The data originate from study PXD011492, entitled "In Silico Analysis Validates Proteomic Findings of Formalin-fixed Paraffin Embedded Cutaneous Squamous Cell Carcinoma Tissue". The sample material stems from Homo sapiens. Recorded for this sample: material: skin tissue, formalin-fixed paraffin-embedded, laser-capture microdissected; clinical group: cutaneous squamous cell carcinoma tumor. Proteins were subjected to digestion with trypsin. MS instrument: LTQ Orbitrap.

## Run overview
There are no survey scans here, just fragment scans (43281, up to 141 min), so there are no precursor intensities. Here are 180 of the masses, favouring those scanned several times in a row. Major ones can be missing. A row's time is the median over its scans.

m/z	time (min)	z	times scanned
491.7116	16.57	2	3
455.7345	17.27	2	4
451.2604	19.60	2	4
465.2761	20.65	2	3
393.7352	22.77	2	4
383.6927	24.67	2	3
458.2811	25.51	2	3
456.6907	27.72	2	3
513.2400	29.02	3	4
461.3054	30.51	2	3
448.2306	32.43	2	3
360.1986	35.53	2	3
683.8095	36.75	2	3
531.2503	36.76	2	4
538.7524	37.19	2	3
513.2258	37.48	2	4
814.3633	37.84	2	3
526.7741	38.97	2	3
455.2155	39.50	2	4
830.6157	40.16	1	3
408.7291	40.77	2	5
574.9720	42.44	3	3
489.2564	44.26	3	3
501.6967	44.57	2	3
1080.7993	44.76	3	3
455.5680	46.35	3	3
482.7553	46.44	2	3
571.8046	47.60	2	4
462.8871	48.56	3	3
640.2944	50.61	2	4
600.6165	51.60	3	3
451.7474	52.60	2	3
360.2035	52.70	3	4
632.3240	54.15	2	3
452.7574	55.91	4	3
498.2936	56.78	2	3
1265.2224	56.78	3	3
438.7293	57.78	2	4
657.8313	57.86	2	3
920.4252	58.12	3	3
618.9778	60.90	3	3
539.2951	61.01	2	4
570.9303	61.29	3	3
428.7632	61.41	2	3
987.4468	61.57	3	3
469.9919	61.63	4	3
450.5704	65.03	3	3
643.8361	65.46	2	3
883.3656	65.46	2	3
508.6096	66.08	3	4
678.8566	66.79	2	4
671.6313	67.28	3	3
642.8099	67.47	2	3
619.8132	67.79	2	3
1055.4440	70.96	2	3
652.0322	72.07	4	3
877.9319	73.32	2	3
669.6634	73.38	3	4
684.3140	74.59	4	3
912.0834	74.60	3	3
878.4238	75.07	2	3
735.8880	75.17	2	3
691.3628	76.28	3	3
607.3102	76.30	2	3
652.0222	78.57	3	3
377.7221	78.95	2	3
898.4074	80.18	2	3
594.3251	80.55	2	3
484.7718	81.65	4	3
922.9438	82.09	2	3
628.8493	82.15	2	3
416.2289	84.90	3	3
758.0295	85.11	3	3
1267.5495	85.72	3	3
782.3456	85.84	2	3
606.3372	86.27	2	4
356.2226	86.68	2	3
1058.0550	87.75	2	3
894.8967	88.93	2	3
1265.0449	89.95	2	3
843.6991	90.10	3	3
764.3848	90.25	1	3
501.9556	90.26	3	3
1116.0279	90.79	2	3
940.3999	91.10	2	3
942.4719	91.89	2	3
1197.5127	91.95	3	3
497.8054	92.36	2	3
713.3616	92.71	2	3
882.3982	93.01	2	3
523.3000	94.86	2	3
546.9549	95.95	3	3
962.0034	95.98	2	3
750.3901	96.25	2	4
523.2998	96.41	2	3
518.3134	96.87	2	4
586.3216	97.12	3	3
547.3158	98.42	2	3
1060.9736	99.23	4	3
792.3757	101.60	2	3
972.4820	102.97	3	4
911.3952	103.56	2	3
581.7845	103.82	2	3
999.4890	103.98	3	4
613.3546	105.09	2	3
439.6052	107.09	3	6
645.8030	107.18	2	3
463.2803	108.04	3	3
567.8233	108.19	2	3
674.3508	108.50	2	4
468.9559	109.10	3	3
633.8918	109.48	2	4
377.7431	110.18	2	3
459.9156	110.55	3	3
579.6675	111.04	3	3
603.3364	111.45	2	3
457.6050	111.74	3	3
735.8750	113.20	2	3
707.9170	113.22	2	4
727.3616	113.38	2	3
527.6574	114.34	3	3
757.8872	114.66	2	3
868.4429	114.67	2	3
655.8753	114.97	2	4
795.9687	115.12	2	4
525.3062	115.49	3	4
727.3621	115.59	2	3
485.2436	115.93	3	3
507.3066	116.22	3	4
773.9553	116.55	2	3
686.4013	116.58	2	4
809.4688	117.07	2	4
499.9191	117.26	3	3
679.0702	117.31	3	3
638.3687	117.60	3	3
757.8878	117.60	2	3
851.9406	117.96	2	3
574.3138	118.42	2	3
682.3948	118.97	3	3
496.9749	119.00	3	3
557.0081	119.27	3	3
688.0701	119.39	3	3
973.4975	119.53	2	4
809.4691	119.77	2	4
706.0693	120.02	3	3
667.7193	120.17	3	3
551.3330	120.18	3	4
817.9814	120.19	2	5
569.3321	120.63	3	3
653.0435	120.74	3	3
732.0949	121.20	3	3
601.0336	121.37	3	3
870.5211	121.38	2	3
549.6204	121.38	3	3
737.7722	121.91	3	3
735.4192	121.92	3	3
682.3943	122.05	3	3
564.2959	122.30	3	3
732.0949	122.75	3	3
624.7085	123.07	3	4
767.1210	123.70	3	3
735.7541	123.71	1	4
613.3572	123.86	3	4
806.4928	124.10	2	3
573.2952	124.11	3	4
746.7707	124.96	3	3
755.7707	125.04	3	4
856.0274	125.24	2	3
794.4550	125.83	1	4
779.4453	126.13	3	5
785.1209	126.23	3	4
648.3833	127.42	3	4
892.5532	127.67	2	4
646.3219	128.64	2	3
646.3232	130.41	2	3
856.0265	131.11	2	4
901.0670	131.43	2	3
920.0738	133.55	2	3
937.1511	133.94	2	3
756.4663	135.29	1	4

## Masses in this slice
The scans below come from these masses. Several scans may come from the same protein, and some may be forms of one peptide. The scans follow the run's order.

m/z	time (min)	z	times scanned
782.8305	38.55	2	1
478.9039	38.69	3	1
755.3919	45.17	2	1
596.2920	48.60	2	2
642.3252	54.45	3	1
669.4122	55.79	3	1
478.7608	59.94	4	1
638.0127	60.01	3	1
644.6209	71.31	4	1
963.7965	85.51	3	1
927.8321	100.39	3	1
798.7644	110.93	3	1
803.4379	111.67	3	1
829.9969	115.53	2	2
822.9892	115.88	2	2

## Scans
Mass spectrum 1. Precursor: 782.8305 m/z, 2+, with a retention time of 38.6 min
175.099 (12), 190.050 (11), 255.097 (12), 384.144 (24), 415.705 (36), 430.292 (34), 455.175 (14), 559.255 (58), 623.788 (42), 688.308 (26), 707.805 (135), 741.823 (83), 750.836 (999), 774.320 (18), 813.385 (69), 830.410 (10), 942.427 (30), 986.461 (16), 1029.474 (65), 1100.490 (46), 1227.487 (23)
Candidates, best first:
  [+42.0106]-M[+15.9949]EEASEGGGNDRVR: probable, 90%
Protein: Vesicle-associated membrane protein 8 (VAMP8, Q9BV40)
Matched peaks: 190.050 -> b1, 255.097 -> b2-CH4SO, 415.705 -> y8²⁺, 430.292 -> y3, 455.175 -> b4-CH4SO, 623.788 -> y12²⁺, 688.308 -> y13²⁺, 750.836 -> prec-CH4SO²⁺, 774.320 -> prec-NH3²⁺, 813.385 -> y8-NH3, 830.410 -> y8, 942.427 -> y9-NH3, 1029.474 -> y10-NH3, 1100.490 -> y11-NH3

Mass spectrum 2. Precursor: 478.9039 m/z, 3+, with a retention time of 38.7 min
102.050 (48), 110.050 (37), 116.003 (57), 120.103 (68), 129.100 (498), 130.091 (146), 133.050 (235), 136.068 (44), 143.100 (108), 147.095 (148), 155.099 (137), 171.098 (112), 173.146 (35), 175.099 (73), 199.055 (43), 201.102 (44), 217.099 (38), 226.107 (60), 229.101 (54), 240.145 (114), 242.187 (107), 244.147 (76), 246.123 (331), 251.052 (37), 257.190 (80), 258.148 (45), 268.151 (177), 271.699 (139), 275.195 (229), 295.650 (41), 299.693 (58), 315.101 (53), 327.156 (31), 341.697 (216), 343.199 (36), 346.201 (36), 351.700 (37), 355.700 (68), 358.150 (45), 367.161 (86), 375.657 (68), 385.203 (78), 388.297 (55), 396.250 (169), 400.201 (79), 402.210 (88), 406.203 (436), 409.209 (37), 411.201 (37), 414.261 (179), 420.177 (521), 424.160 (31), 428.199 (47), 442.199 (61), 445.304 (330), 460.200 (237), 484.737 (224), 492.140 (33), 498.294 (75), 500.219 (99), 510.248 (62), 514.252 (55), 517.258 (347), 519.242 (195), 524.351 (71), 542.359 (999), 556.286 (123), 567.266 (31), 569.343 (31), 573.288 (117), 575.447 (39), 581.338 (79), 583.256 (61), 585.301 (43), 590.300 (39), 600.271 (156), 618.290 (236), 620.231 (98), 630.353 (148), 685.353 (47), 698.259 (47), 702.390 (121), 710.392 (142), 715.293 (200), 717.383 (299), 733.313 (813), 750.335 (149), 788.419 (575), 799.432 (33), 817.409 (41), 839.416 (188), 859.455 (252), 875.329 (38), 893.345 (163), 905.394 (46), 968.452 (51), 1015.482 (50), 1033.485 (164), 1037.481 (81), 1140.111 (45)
Candidates, best first:
  C[+57.0215]LKDTDC[+57.0215]PGIKK: secure, 99%
Protein: Elafin (PI3, P19957)
Matched peaks: 129.100 -> y1-H2O, 246.123 -> a2, 351.700 -> y6²⁺, 358.150 -> b6-H2O²⁺, 367.161 -> b6²⁺, 388.297 -> y3, 400.201 -> y7-H2O²⁺, 402.210 -> b3, 409.209 -> y7²⁺, 445.304 -> y4, 460.200 -> int(KDTD), 500.219 -> b4-NH3, 517.258 -> y9²⁺, 542.359 -> y5, 600.271 -> b5-H2O, 618.290 -> b5, 685.353 -> y6-NH3, 702.390 -> y6, 715.293 -> b6-H2O, 733.313 -> b6, 817.409 -> y7, 875.329 -> b7-H2O, 893.345 -> b7, 1015.482 -> y9-H2O, 1033.485 -> y9

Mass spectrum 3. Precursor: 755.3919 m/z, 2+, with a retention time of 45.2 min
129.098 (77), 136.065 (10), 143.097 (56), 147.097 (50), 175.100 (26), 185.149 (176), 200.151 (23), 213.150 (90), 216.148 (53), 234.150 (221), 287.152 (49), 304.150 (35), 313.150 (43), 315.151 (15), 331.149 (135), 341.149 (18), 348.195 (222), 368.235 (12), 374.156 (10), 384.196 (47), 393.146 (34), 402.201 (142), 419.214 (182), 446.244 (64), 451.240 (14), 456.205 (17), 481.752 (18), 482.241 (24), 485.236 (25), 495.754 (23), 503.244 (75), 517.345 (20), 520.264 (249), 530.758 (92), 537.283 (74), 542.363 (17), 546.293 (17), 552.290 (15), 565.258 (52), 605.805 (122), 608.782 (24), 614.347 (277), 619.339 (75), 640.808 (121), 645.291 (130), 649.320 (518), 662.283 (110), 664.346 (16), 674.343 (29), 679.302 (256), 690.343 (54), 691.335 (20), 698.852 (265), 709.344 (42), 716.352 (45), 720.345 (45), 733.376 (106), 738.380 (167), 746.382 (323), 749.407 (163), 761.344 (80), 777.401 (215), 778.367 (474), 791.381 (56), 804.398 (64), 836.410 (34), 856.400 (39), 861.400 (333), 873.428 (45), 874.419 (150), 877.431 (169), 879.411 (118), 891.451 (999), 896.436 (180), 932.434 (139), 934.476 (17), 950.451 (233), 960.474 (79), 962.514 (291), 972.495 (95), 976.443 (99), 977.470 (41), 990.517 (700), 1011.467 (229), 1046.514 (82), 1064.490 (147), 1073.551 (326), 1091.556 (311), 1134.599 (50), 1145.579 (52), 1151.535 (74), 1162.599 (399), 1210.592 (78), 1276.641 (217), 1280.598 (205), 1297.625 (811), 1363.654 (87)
Candidates, best first:
  IVSGK[+14.0157]DYNVTANSK: probable, 90%
Protein: L-lactate dehydrogenase A chain (LDHA, P00338)
Matched peaks: 402.201 -> y4-NH3, 419.214 -> y4, 495.754 -> b9²⁺, 503.244 -> y5-NH3, 520.264 -> y5, 537.283 -> b10-H2O²⁺, 546.293 -> b10²⁺, 605.805 -> y11²⁺, 614.347 -> b6, 619.339 -> y6, 640.808 -> y12-NH3²⁺, 649.320 -> y12²⁺, 690.343 -> y13-NH3²⁺, 698.852 -> y13²⁺, 716.352 -> y7-NH3, 733.376 -> y7, 746.382 -> prec-H2O²⁺, 749.407 -> a7, 777.401 -> b7, 873.428 -> b8-H2O, 874.419 -> b8-NH3, 879.411 -> y8-NH3, 891.451 -> b8, 896.436 -> y8, 972.495 -> b9-H2O, 990.517 -> b9, 1011.467 -> y9, 1073.551 -> b10-H2O, 1091.556 -> b10, 1134.599 -> a11, 1145.579 -> b11-NH3, 1162.599 -> b11, 1210.592 -> y11, 1276.641 -> b12, 1280.598 -> y12-NH3, 1297.625 -> y12, 1363.654 -> b13

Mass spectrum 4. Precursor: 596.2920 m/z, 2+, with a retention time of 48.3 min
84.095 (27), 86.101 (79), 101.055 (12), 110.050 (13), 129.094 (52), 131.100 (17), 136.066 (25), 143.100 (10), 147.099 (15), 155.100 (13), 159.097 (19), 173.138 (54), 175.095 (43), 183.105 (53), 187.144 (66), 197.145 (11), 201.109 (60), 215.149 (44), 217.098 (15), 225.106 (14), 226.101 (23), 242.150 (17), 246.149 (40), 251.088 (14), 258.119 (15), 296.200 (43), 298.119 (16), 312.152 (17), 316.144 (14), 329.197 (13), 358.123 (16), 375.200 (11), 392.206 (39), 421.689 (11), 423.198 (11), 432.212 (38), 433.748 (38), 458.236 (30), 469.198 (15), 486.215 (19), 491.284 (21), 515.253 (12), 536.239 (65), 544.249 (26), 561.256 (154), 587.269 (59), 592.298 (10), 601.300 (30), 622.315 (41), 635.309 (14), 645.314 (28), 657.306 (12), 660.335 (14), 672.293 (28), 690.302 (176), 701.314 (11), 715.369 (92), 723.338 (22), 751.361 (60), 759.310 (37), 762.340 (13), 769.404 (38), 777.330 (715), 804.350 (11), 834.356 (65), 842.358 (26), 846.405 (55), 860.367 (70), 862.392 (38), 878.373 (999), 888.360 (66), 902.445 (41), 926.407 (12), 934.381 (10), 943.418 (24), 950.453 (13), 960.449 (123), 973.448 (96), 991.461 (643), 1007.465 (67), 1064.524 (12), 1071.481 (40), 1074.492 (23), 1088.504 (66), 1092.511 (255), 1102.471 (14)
Candidates, best first:
  VTLTSEEE[+57.0215]AR: uncertain, 40%
  VTLTSEE[+57.0215]EAR: outside chance, 35%
  anything else: outside chance, 25%
The fragments leave the site open.
Protein: L-lactate dehydrogenase A chain (LDHA, P00338), if the peptide is right
Matched peaks (best match): 246.149 -> y2, 296.200 -> b3-H2O, 432.212 -> y3, 561.256 -> y4, 672.293 -> y5-H2O, 690.302 -> y5, 759.310 -> y6-H2O, 777.330 -> y6, 860.367 -> y7-H2O, 878.373 -> y7, 973.448 -> y8-H2O, 991.461 -> y8, 1074.492 -> y9-H2O, 1092.511 -> y9

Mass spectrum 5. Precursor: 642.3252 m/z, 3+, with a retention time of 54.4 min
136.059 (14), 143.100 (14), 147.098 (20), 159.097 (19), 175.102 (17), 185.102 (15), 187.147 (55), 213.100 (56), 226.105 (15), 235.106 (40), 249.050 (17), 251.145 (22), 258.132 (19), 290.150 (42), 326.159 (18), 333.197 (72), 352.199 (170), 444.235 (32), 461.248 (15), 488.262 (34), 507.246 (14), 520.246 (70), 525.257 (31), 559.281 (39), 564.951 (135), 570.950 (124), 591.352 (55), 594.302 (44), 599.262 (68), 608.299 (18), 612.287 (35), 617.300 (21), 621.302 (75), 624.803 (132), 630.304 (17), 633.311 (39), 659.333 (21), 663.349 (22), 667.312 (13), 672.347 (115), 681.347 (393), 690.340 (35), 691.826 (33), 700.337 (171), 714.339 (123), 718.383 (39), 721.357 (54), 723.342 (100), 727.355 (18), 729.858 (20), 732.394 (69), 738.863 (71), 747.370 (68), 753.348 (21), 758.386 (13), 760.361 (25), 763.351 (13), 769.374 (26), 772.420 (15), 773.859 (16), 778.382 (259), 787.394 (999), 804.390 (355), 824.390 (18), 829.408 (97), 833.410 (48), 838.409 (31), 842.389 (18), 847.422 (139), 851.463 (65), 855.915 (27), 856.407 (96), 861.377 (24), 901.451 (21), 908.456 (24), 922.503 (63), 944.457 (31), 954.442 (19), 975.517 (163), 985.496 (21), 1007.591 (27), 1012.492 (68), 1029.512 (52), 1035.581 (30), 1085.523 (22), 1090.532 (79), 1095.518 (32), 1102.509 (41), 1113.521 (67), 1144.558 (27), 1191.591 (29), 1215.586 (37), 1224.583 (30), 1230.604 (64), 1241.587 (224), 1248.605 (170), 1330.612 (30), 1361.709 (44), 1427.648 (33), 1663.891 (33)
Candidates, best first:
  TLHPDLGTDKDK[+14.0157]EQWK: uncertain, 60%
  TLHPDLGTDK[+14.0157]DKEQWK: outside chance, 10%
  TLHPDLGTDKD[+14.0157]KEQWK: outside chance, 5%
  TLHPDLGTDKDKE[+14.0157]QWK: outside chance, 5%
The fragments leave the site open.
Protein: L-lactate dehydrogenase A chain (LDHA, P00338)
Matched peaks (best match): 187.147 -> a2, 333.197 -> y2, 352.199 -> b3, 461.248 -> y3, 488.262 -> y7²⁺, 570.950 -> y14³⁺, 599.262 -> int(PDLGTD), 624.803 -> y10²⁺, 659.333 -> b12-H2O²⁺, 672.347 -> y11-H2O²⁺, 681.347 -> y11²⁺, 729.858 -> y12-H2O²⁺, 732.394 -> y5, 738.863 -> y12²⁺, 778.382 -> y13-H2O²⁺, 787.394 -> y13²⁺, 829.408 -> y6-H2O, 847.422 -> y6, 855.915 -> y14²⁺, 975.517 -> y7, 1090.532 -> y8, 1191.591 -> y9, 1230.604 -> y10-H2O, 1248.605 -> y10, 1361.709 -> y11

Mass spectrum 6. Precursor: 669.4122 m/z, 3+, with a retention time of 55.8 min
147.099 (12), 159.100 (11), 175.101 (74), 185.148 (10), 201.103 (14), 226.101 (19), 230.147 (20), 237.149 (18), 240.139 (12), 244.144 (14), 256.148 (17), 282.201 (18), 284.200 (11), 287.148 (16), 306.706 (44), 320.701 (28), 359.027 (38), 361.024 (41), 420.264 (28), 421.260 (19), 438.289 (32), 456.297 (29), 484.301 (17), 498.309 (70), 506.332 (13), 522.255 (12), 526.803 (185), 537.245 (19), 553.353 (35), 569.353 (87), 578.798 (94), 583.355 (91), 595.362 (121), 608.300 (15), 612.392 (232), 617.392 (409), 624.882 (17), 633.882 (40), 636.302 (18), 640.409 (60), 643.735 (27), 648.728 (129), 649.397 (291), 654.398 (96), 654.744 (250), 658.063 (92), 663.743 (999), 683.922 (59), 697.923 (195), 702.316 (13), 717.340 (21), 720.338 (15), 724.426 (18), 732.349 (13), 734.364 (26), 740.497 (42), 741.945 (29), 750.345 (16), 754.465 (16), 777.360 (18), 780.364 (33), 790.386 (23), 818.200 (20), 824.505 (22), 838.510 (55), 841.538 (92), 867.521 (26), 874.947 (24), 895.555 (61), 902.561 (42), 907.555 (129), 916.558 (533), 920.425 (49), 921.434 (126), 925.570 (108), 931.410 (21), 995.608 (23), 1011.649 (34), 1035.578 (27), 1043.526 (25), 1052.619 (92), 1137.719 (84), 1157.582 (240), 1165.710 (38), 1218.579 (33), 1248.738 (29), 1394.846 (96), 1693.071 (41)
Candidates, best first:
  VMLPKAALLVTTRPRALR: favoured, 65%
  anything else: outside chance, 35%
Protein: NACHT, LRR and PYD domains-containing protein 2 (NLRP2, Q9NX02), if the peptide is right
Matched peaks: 306.706 -> y5²⁺, 320.701 -> b6²⁺, 498.309 -> y4-NH3, 569.353 -> b5, 583.355 -> y10-NH3²⁺, 595.362 -> y5-NH3, 612.392 -> y5, 663.743 -> prec-NH3³⁺, 697.923 -> b13²⁺, 824.505 -> b8, 907.555 -> b17-H2O²⁺, 916.558 -> b17²⁺, 1052.619 -> y9-NH3, 1137.719 -> b11, 1165.710 -> y10-NH3, 1394.846 -> b13

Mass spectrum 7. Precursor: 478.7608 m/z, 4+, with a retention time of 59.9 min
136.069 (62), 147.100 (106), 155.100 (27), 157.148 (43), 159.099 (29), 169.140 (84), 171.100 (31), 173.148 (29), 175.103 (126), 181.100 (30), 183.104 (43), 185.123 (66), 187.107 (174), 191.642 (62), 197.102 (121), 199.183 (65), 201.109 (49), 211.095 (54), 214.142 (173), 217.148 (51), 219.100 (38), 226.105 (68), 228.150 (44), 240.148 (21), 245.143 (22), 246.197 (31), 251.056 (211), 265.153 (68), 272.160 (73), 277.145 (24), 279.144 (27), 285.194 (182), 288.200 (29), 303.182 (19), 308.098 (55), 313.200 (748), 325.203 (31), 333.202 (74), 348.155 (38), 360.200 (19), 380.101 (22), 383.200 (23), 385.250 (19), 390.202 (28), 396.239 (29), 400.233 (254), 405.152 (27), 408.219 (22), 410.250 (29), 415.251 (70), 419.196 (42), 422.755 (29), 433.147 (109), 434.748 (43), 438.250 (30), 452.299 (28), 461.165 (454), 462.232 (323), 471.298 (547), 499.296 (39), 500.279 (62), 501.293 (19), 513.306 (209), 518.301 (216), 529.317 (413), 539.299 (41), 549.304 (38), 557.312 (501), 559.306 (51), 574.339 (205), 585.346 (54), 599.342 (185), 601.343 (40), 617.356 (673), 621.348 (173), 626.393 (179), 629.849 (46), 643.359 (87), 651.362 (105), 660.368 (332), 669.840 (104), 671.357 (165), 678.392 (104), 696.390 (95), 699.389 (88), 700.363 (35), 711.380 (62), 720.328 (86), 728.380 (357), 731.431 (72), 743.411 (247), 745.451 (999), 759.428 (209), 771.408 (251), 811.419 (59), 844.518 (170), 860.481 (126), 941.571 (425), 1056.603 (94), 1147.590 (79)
Candidates, best first:
  GRVPFNGQDPVKGQVSVK: secure, 99%
Protein: Elafin (PI3, P19957)
Matched peaks: 187.107 -> int(VS), 197.102 -> b2-NH3, 272.160 -> y5-NH3²⁺, 313.200 -> b3, 410.250 -> b4, 415.251 -> y4-NH3, 422.755 -> y8²⁺, 471.298 -> y9²⁺, 539.299 -> b5-H2O, 557.312 -> b5, 599.342 -> y6-H2O, 617.356 -> y6, 621.348 -> y12²⁺, 669.840 -> y13-NH3²⁺, 671.357 -> b6, 728.380 -> b7, 745.451 -> y7, 844.518 -> y8, 941.571 -> y9, 1056.603 -> y10

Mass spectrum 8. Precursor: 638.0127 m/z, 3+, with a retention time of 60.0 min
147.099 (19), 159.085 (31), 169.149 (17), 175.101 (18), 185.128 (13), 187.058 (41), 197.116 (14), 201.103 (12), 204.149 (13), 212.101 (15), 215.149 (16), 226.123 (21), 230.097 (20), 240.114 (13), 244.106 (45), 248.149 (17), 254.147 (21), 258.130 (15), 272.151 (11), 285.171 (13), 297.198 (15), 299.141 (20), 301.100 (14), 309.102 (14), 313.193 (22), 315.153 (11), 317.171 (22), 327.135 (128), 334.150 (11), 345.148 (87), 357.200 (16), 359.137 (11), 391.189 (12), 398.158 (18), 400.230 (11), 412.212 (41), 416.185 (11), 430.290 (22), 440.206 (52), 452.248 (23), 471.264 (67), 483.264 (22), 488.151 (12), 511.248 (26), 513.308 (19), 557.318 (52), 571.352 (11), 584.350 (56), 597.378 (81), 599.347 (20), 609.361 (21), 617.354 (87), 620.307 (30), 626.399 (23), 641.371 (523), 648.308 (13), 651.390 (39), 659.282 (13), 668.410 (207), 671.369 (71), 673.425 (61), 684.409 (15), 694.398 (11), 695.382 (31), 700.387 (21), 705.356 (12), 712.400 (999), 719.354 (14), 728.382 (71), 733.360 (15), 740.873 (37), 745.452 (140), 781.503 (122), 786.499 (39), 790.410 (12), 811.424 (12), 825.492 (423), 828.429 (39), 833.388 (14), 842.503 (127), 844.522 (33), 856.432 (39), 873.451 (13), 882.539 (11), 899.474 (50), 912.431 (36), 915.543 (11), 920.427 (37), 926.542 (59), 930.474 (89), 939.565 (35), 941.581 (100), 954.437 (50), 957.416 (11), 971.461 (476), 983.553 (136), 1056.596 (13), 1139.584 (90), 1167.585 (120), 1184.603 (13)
The same neutral mass as scan 7, in a different charge state and at about the same time. Shared peaks include scan 7's b5, b6, b7, y6, y7, y8, y9 and y10.
Candidates, best first:
  GRVPFNGQDPVKGQVSVK: secure, 99%
Protein: Elafin (PI3, P19957)
Matched peaks: 197.116 -> b4-NH3²⁺, 313.193 -> b3, 557.318 -> b5, 599.347 -> y6-H2O, 617.354 -> y6, 671.369 -> b6, 700.387 -> a7, 728.382 -> b7, 740.873 -> b14²⁺, 745.452 -> y7, 790.410 -> b15²⁺, 844.522 -> y8, 856.432 -> b8, 941.581 -> y9, 954.437 -> b9-NH3, 971.461 -> b9, 1056.596 -> y10, 1139.584 -> a11, 1167.585 -> b11

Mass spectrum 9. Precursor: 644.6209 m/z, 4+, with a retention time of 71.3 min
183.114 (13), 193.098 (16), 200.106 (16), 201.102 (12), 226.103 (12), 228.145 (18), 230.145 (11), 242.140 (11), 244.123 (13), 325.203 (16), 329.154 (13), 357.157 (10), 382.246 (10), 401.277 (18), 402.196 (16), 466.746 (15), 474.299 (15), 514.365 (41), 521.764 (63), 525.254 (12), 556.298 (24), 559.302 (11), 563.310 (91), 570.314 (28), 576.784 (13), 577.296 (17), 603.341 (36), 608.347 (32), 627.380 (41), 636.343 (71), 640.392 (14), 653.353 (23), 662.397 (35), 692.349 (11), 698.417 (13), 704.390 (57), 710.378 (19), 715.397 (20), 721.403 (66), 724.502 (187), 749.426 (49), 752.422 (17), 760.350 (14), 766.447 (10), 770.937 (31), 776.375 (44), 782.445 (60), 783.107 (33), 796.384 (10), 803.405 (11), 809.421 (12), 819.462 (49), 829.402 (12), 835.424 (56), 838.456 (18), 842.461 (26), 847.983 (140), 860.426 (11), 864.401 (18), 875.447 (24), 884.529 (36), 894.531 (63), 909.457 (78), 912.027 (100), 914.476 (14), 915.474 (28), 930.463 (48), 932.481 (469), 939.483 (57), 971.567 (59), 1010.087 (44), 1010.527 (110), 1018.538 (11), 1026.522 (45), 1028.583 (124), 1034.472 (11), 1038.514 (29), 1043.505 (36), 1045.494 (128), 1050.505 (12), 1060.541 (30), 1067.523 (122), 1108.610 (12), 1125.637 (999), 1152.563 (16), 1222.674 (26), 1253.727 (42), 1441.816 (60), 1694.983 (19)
Candidates, best first:
  VKAQEPVKGPVSTKPGSC[+57.0215]PIILIR isolated at M+1: secure, 99%
Protein: Elafin (PI3, P19957)
Matched peaks: 401.277 -> y3, 514.365 -> y4, 556.298 -> b5, 563.310 -> y10²⁺, 608.347 -> y17³⁺, 627.380 -> y11²⁺, 636.343 -> b6-NH3, 653.353 -> b6, 721.403 -> y13²⁺, 724.502 -> y6, 752.422 -> b7, 770.937 -> y14²⁺, 783.107 -> y22³⁺, 819.462 -> y15²⁺, 847.983 -> y16²⁺, 884.529 -> y7, 912.027 -> y17²⁺, 971.567 -> y8, 1010.087 -> y19²⁺, 1028.583 -> y9, 1108.610 -> y10-NH3, 1125.637 -> y10, 1253.727 -> y11, 1441.816 -> y13, 1694.983 -> y16

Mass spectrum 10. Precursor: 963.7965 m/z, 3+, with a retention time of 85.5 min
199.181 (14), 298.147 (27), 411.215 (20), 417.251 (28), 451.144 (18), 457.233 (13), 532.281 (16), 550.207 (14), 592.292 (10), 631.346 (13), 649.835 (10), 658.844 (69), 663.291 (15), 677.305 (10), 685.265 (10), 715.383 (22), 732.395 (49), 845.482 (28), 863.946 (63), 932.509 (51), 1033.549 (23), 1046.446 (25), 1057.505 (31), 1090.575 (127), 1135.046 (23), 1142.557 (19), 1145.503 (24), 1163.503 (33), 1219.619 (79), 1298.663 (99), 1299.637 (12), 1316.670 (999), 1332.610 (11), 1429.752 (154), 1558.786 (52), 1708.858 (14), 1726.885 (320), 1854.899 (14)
Candidates, best first:
  LIDDYGVEEEPAELPEGTSLTVDNKR: secure, 99%
Protein: Transcriptional activator protein Pur-alpha (PURA, Q00577)
Matched peaks: 199.181 -> a2, 417.251 -> y3, 451.144 -> int(DDYG), 457.233 -> b4, 532.281 -> y4, 631.346 -> y5, 649.835 -> y12-H2O²⁺, 658.844 -> y12²⁺, 677.305 -> b6, 715.383 -> y13²⁺, 732.395 -> y6, 845.482 -> y7, 863.946 -> y16²⁺, 932.509 -> y8, 1033.549 -> y9, 1057.505 -> y19²⁺, 1090.575 -> y10, 1145.503 -> b10-H2O, 1163.503 -> b10, 1219.619 -> y11, 1298.663 -> y12-H2O, 1299.637 -> y12-NH3, 1316.670 -> y12, 1429.752 -> y13, 1558.786 -> y14, 1708.858 -> y16-H2O, 1726.885 -> y16

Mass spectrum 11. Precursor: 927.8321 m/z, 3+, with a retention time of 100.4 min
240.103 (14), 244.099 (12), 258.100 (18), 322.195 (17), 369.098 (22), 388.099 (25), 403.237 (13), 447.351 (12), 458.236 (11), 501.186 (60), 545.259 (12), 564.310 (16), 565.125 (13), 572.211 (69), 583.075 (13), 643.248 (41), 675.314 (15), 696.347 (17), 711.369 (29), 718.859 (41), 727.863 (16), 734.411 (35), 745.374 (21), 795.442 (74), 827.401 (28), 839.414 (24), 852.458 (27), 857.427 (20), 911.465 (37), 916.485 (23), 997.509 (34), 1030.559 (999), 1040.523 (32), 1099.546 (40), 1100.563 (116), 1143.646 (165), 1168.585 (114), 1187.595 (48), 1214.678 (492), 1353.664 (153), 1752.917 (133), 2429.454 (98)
Candidates, best first:
  TVNRGPGLGSTQGQTIALPAQGLIEFR: probable, 90%
Protein: Transcriptional activator protein Pur-alpha (PURA, Q00577)
Matched peaks: 564.310 -> y4, 718.859 -> b15-H2O²⁺, 727.863 -> b15²⁺, 734.411 -> y6, 795.442 -> b8, 852.458 -> b9, 916.485 -> y8-NH3, 1030.559 -> y9, 1040.523 -> b11, 1143.646 -> y10, 1168.585 -> b12, 1214.678 -> y11, 1353.664 -> b14

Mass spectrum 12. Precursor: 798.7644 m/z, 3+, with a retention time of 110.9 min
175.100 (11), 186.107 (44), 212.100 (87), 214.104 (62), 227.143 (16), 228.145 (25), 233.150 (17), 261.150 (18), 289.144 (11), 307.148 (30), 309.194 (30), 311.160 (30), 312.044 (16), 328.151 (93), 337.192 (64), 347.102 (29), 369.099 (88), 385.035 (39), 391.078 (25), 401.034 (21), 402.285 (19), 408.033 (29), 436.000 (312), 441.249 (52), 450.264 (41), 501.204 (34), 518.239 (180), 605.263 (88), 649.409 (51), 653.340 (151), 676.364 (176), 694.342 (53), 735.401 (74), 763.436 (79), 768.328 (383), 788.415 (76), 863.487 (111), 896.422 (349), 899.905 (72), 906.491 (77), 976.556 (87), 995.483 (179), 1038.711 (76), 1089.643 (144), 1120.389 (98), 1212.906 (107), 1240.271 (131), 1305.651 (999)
Candidates, best first:
  NVNIFKFIIPNVVKYSPNC[+57.0215]K: secure, 99%
Protein: L-lactate dehydrogenase A chain (LDHA, P00338)
Matched peaks: 212.100 -> int(PN), 307.148 -> y2, 441.249 -> b4, 501.204 -> y4-NH3, 518.239 -> y4, 605.263 -> y5, 653.340 -> y11²⁺, 768.328 -> y6, 863.487 -> b7, 896.422 -> y7, 976.556 -> b8, 995.483 -> y8, 1089.643 -> b9, 1305.651 -> y11

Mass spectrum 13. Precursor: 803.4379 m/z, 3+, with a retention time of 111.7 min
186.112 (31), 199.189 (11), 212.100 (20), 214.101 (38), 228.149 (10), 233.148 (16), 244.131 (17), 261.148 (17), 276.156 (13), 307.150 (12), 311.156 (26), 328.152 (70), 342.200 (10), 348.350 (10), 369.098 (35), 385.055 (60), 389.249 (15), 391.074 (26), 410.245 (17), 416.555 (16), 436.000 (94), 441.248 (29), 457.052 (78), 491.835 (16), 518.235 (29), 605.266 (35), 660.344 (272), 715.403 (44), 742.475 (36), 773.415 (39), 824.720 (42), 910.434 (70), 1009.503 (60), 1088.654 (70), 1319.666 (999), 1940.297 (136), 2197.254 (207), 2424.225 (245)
Candidates, best first:
  NVNIFKFIIPNVVK[+14.0157]YSPNC[+57.0215]K: uncertain, 40%
  anything else: uncertain, 60%
Protein: L-lactate dehydrogenase A chain (LDHA, P00338), if the peptide is right
Matched peaks: 212.100 -> int(PN), 328.152 -> b3, 389.249 -> int(IFK), 441.248 -> b4, 518.235 -> y4, 605.266 -> y5, 660.344 -> y11²⁺, 715.403 -> int(PNVVK[+14.0157]Y), 773.415 -> y13²⁺, 910.434 -> y7, 1009.503 -> y8, 1319.666 -> y11

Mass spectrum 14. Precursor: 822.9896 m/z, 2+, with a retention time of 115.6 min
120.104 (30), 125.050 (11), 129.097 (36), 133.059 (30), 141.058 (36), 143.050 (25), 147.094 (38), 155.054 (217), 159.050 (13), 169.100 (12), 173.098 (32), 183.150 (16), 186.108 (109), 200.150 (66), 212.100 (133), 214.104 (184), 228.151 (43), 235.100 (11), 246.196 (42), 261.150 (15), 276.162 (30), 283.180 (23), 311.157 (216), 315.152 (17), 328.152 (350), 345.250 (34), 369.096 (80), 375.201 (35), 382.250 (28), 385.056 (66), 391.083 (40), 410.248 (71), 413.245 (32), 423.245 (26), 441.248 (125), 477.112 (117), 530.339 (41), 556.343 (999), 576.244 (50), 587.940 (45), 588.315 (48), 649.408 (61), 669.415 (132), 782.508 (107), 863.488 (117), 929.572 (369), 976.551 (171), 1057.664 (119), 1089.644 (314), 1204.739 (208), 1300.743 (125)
Against scan 12, this peptide measures about 749.31 Da lighter. The peaks in common include scan 12's b4, b7, b8 and b9. Moved by the same mass: scan 12's y11 to 556.343 (y5 here).
Candidates, best first:
  NVNIFKFIIPNVVK: secure, 99%
Protein: L-lactate dehydrogenase A chain (LDHA, P00338)
Matched peaks: 345.250 -> y3, 375.201 -> int(NIF), 423.245 -> b7-H2O²⁺, 441.248 -> b4, 556.343 -> y5, 588.315 -> b5, 782.508 -> y7, 863.488 -> b7, 929.572 -> y8, 976.551 -> b8, 1057.664 -> y9, 1089.644 -> b9, 1204.739 -> y10, 1300.743 -> b11

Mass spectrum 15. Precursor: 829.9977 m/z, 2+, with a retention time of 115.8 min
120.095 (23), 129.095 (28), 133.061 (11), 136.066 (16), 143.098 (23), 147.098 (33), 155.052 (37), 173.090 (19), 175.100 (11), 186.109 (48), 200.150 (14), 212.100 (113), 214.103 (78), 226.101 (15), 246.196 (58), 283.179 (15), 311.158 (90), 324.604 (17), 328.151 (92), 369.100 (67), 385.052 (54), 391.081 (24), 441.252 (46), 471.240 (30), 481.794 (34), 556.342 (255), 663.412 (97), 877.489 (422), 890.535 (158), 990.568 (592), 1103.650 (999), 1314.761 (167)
Candidates, best first: none found

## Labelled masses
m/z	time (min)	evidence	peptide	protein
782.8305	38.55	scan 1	[+42.0106]-M[+15.9949]EEASEGGGNDRVR	VAMP8
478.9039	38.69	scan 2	C[+57.0215]LKDTDC[+57.0215]PGIKK	PI3
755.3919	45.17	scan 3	IVSGK[+14.0157]DYNVTANSK	LDHA
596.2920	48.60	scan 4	VTLTSEEE[+57.0215]AR (only a guess)	LDHA, if the peptide is right
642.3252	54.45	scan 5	TLHPDLGTDKDK[+14.0157]EQWK (site uncertain)	LDHA
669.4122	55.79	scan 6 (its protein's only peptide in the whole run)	VMLPKAALLVTTRPRALR (uncertain)	NLRP2, if the peptide is right (rests on one peptide)
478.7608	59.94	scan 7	GRVPFNGQDPVKGQVSVK	PI3
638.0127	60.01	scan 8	GRVPFNGQDPVKGQVSVK	PI3
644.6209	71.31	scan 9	VKAQEPVKGPVSTKPGSC[+57.0215]PIILIR isolated at M+1	PI3
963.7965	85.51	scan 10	LIDDYGVEEEPAELPEGTSLTVDNKR	PURA
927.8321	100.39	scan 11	TVNRGPGLGSTQGQTIALPAQGLIEFR	PURA
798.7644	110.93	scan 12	NVNIFKFIIPNVVKYSPNC[+57.0215]K	LDHA
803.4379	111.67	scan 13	NVNIFKFIIPNVVK[+14.0157]YSPNC[+57.0215]K (only a guess)	LDHA, if the peptide is right
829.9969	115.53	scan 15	no label	-
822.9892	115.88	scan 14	NVNIFKFIIPNVVK	LDHA

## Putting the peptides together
- Scans 2, 7, 8 and 9: 3 peptides of Elafin (PI3, P19957). These scans cover residues 37-54, 59-82 and 92-103 of its 117 residues.
- Scans 3, 5, 12 and 14: 4 peptides of L-lactate dehydrogenase A chain (LDHA, P00338). These scans cover residues 77-90, 113-132 and 213-228 of its 332 residues. Scans 4 and 13 may belong here too.
- Scans 10 and 11: 2 peptides of Transcriptional activator protein Pur-alpha (PURA, Q00577). These scans cover residues 173-199 and 205-230 of its 322 residues.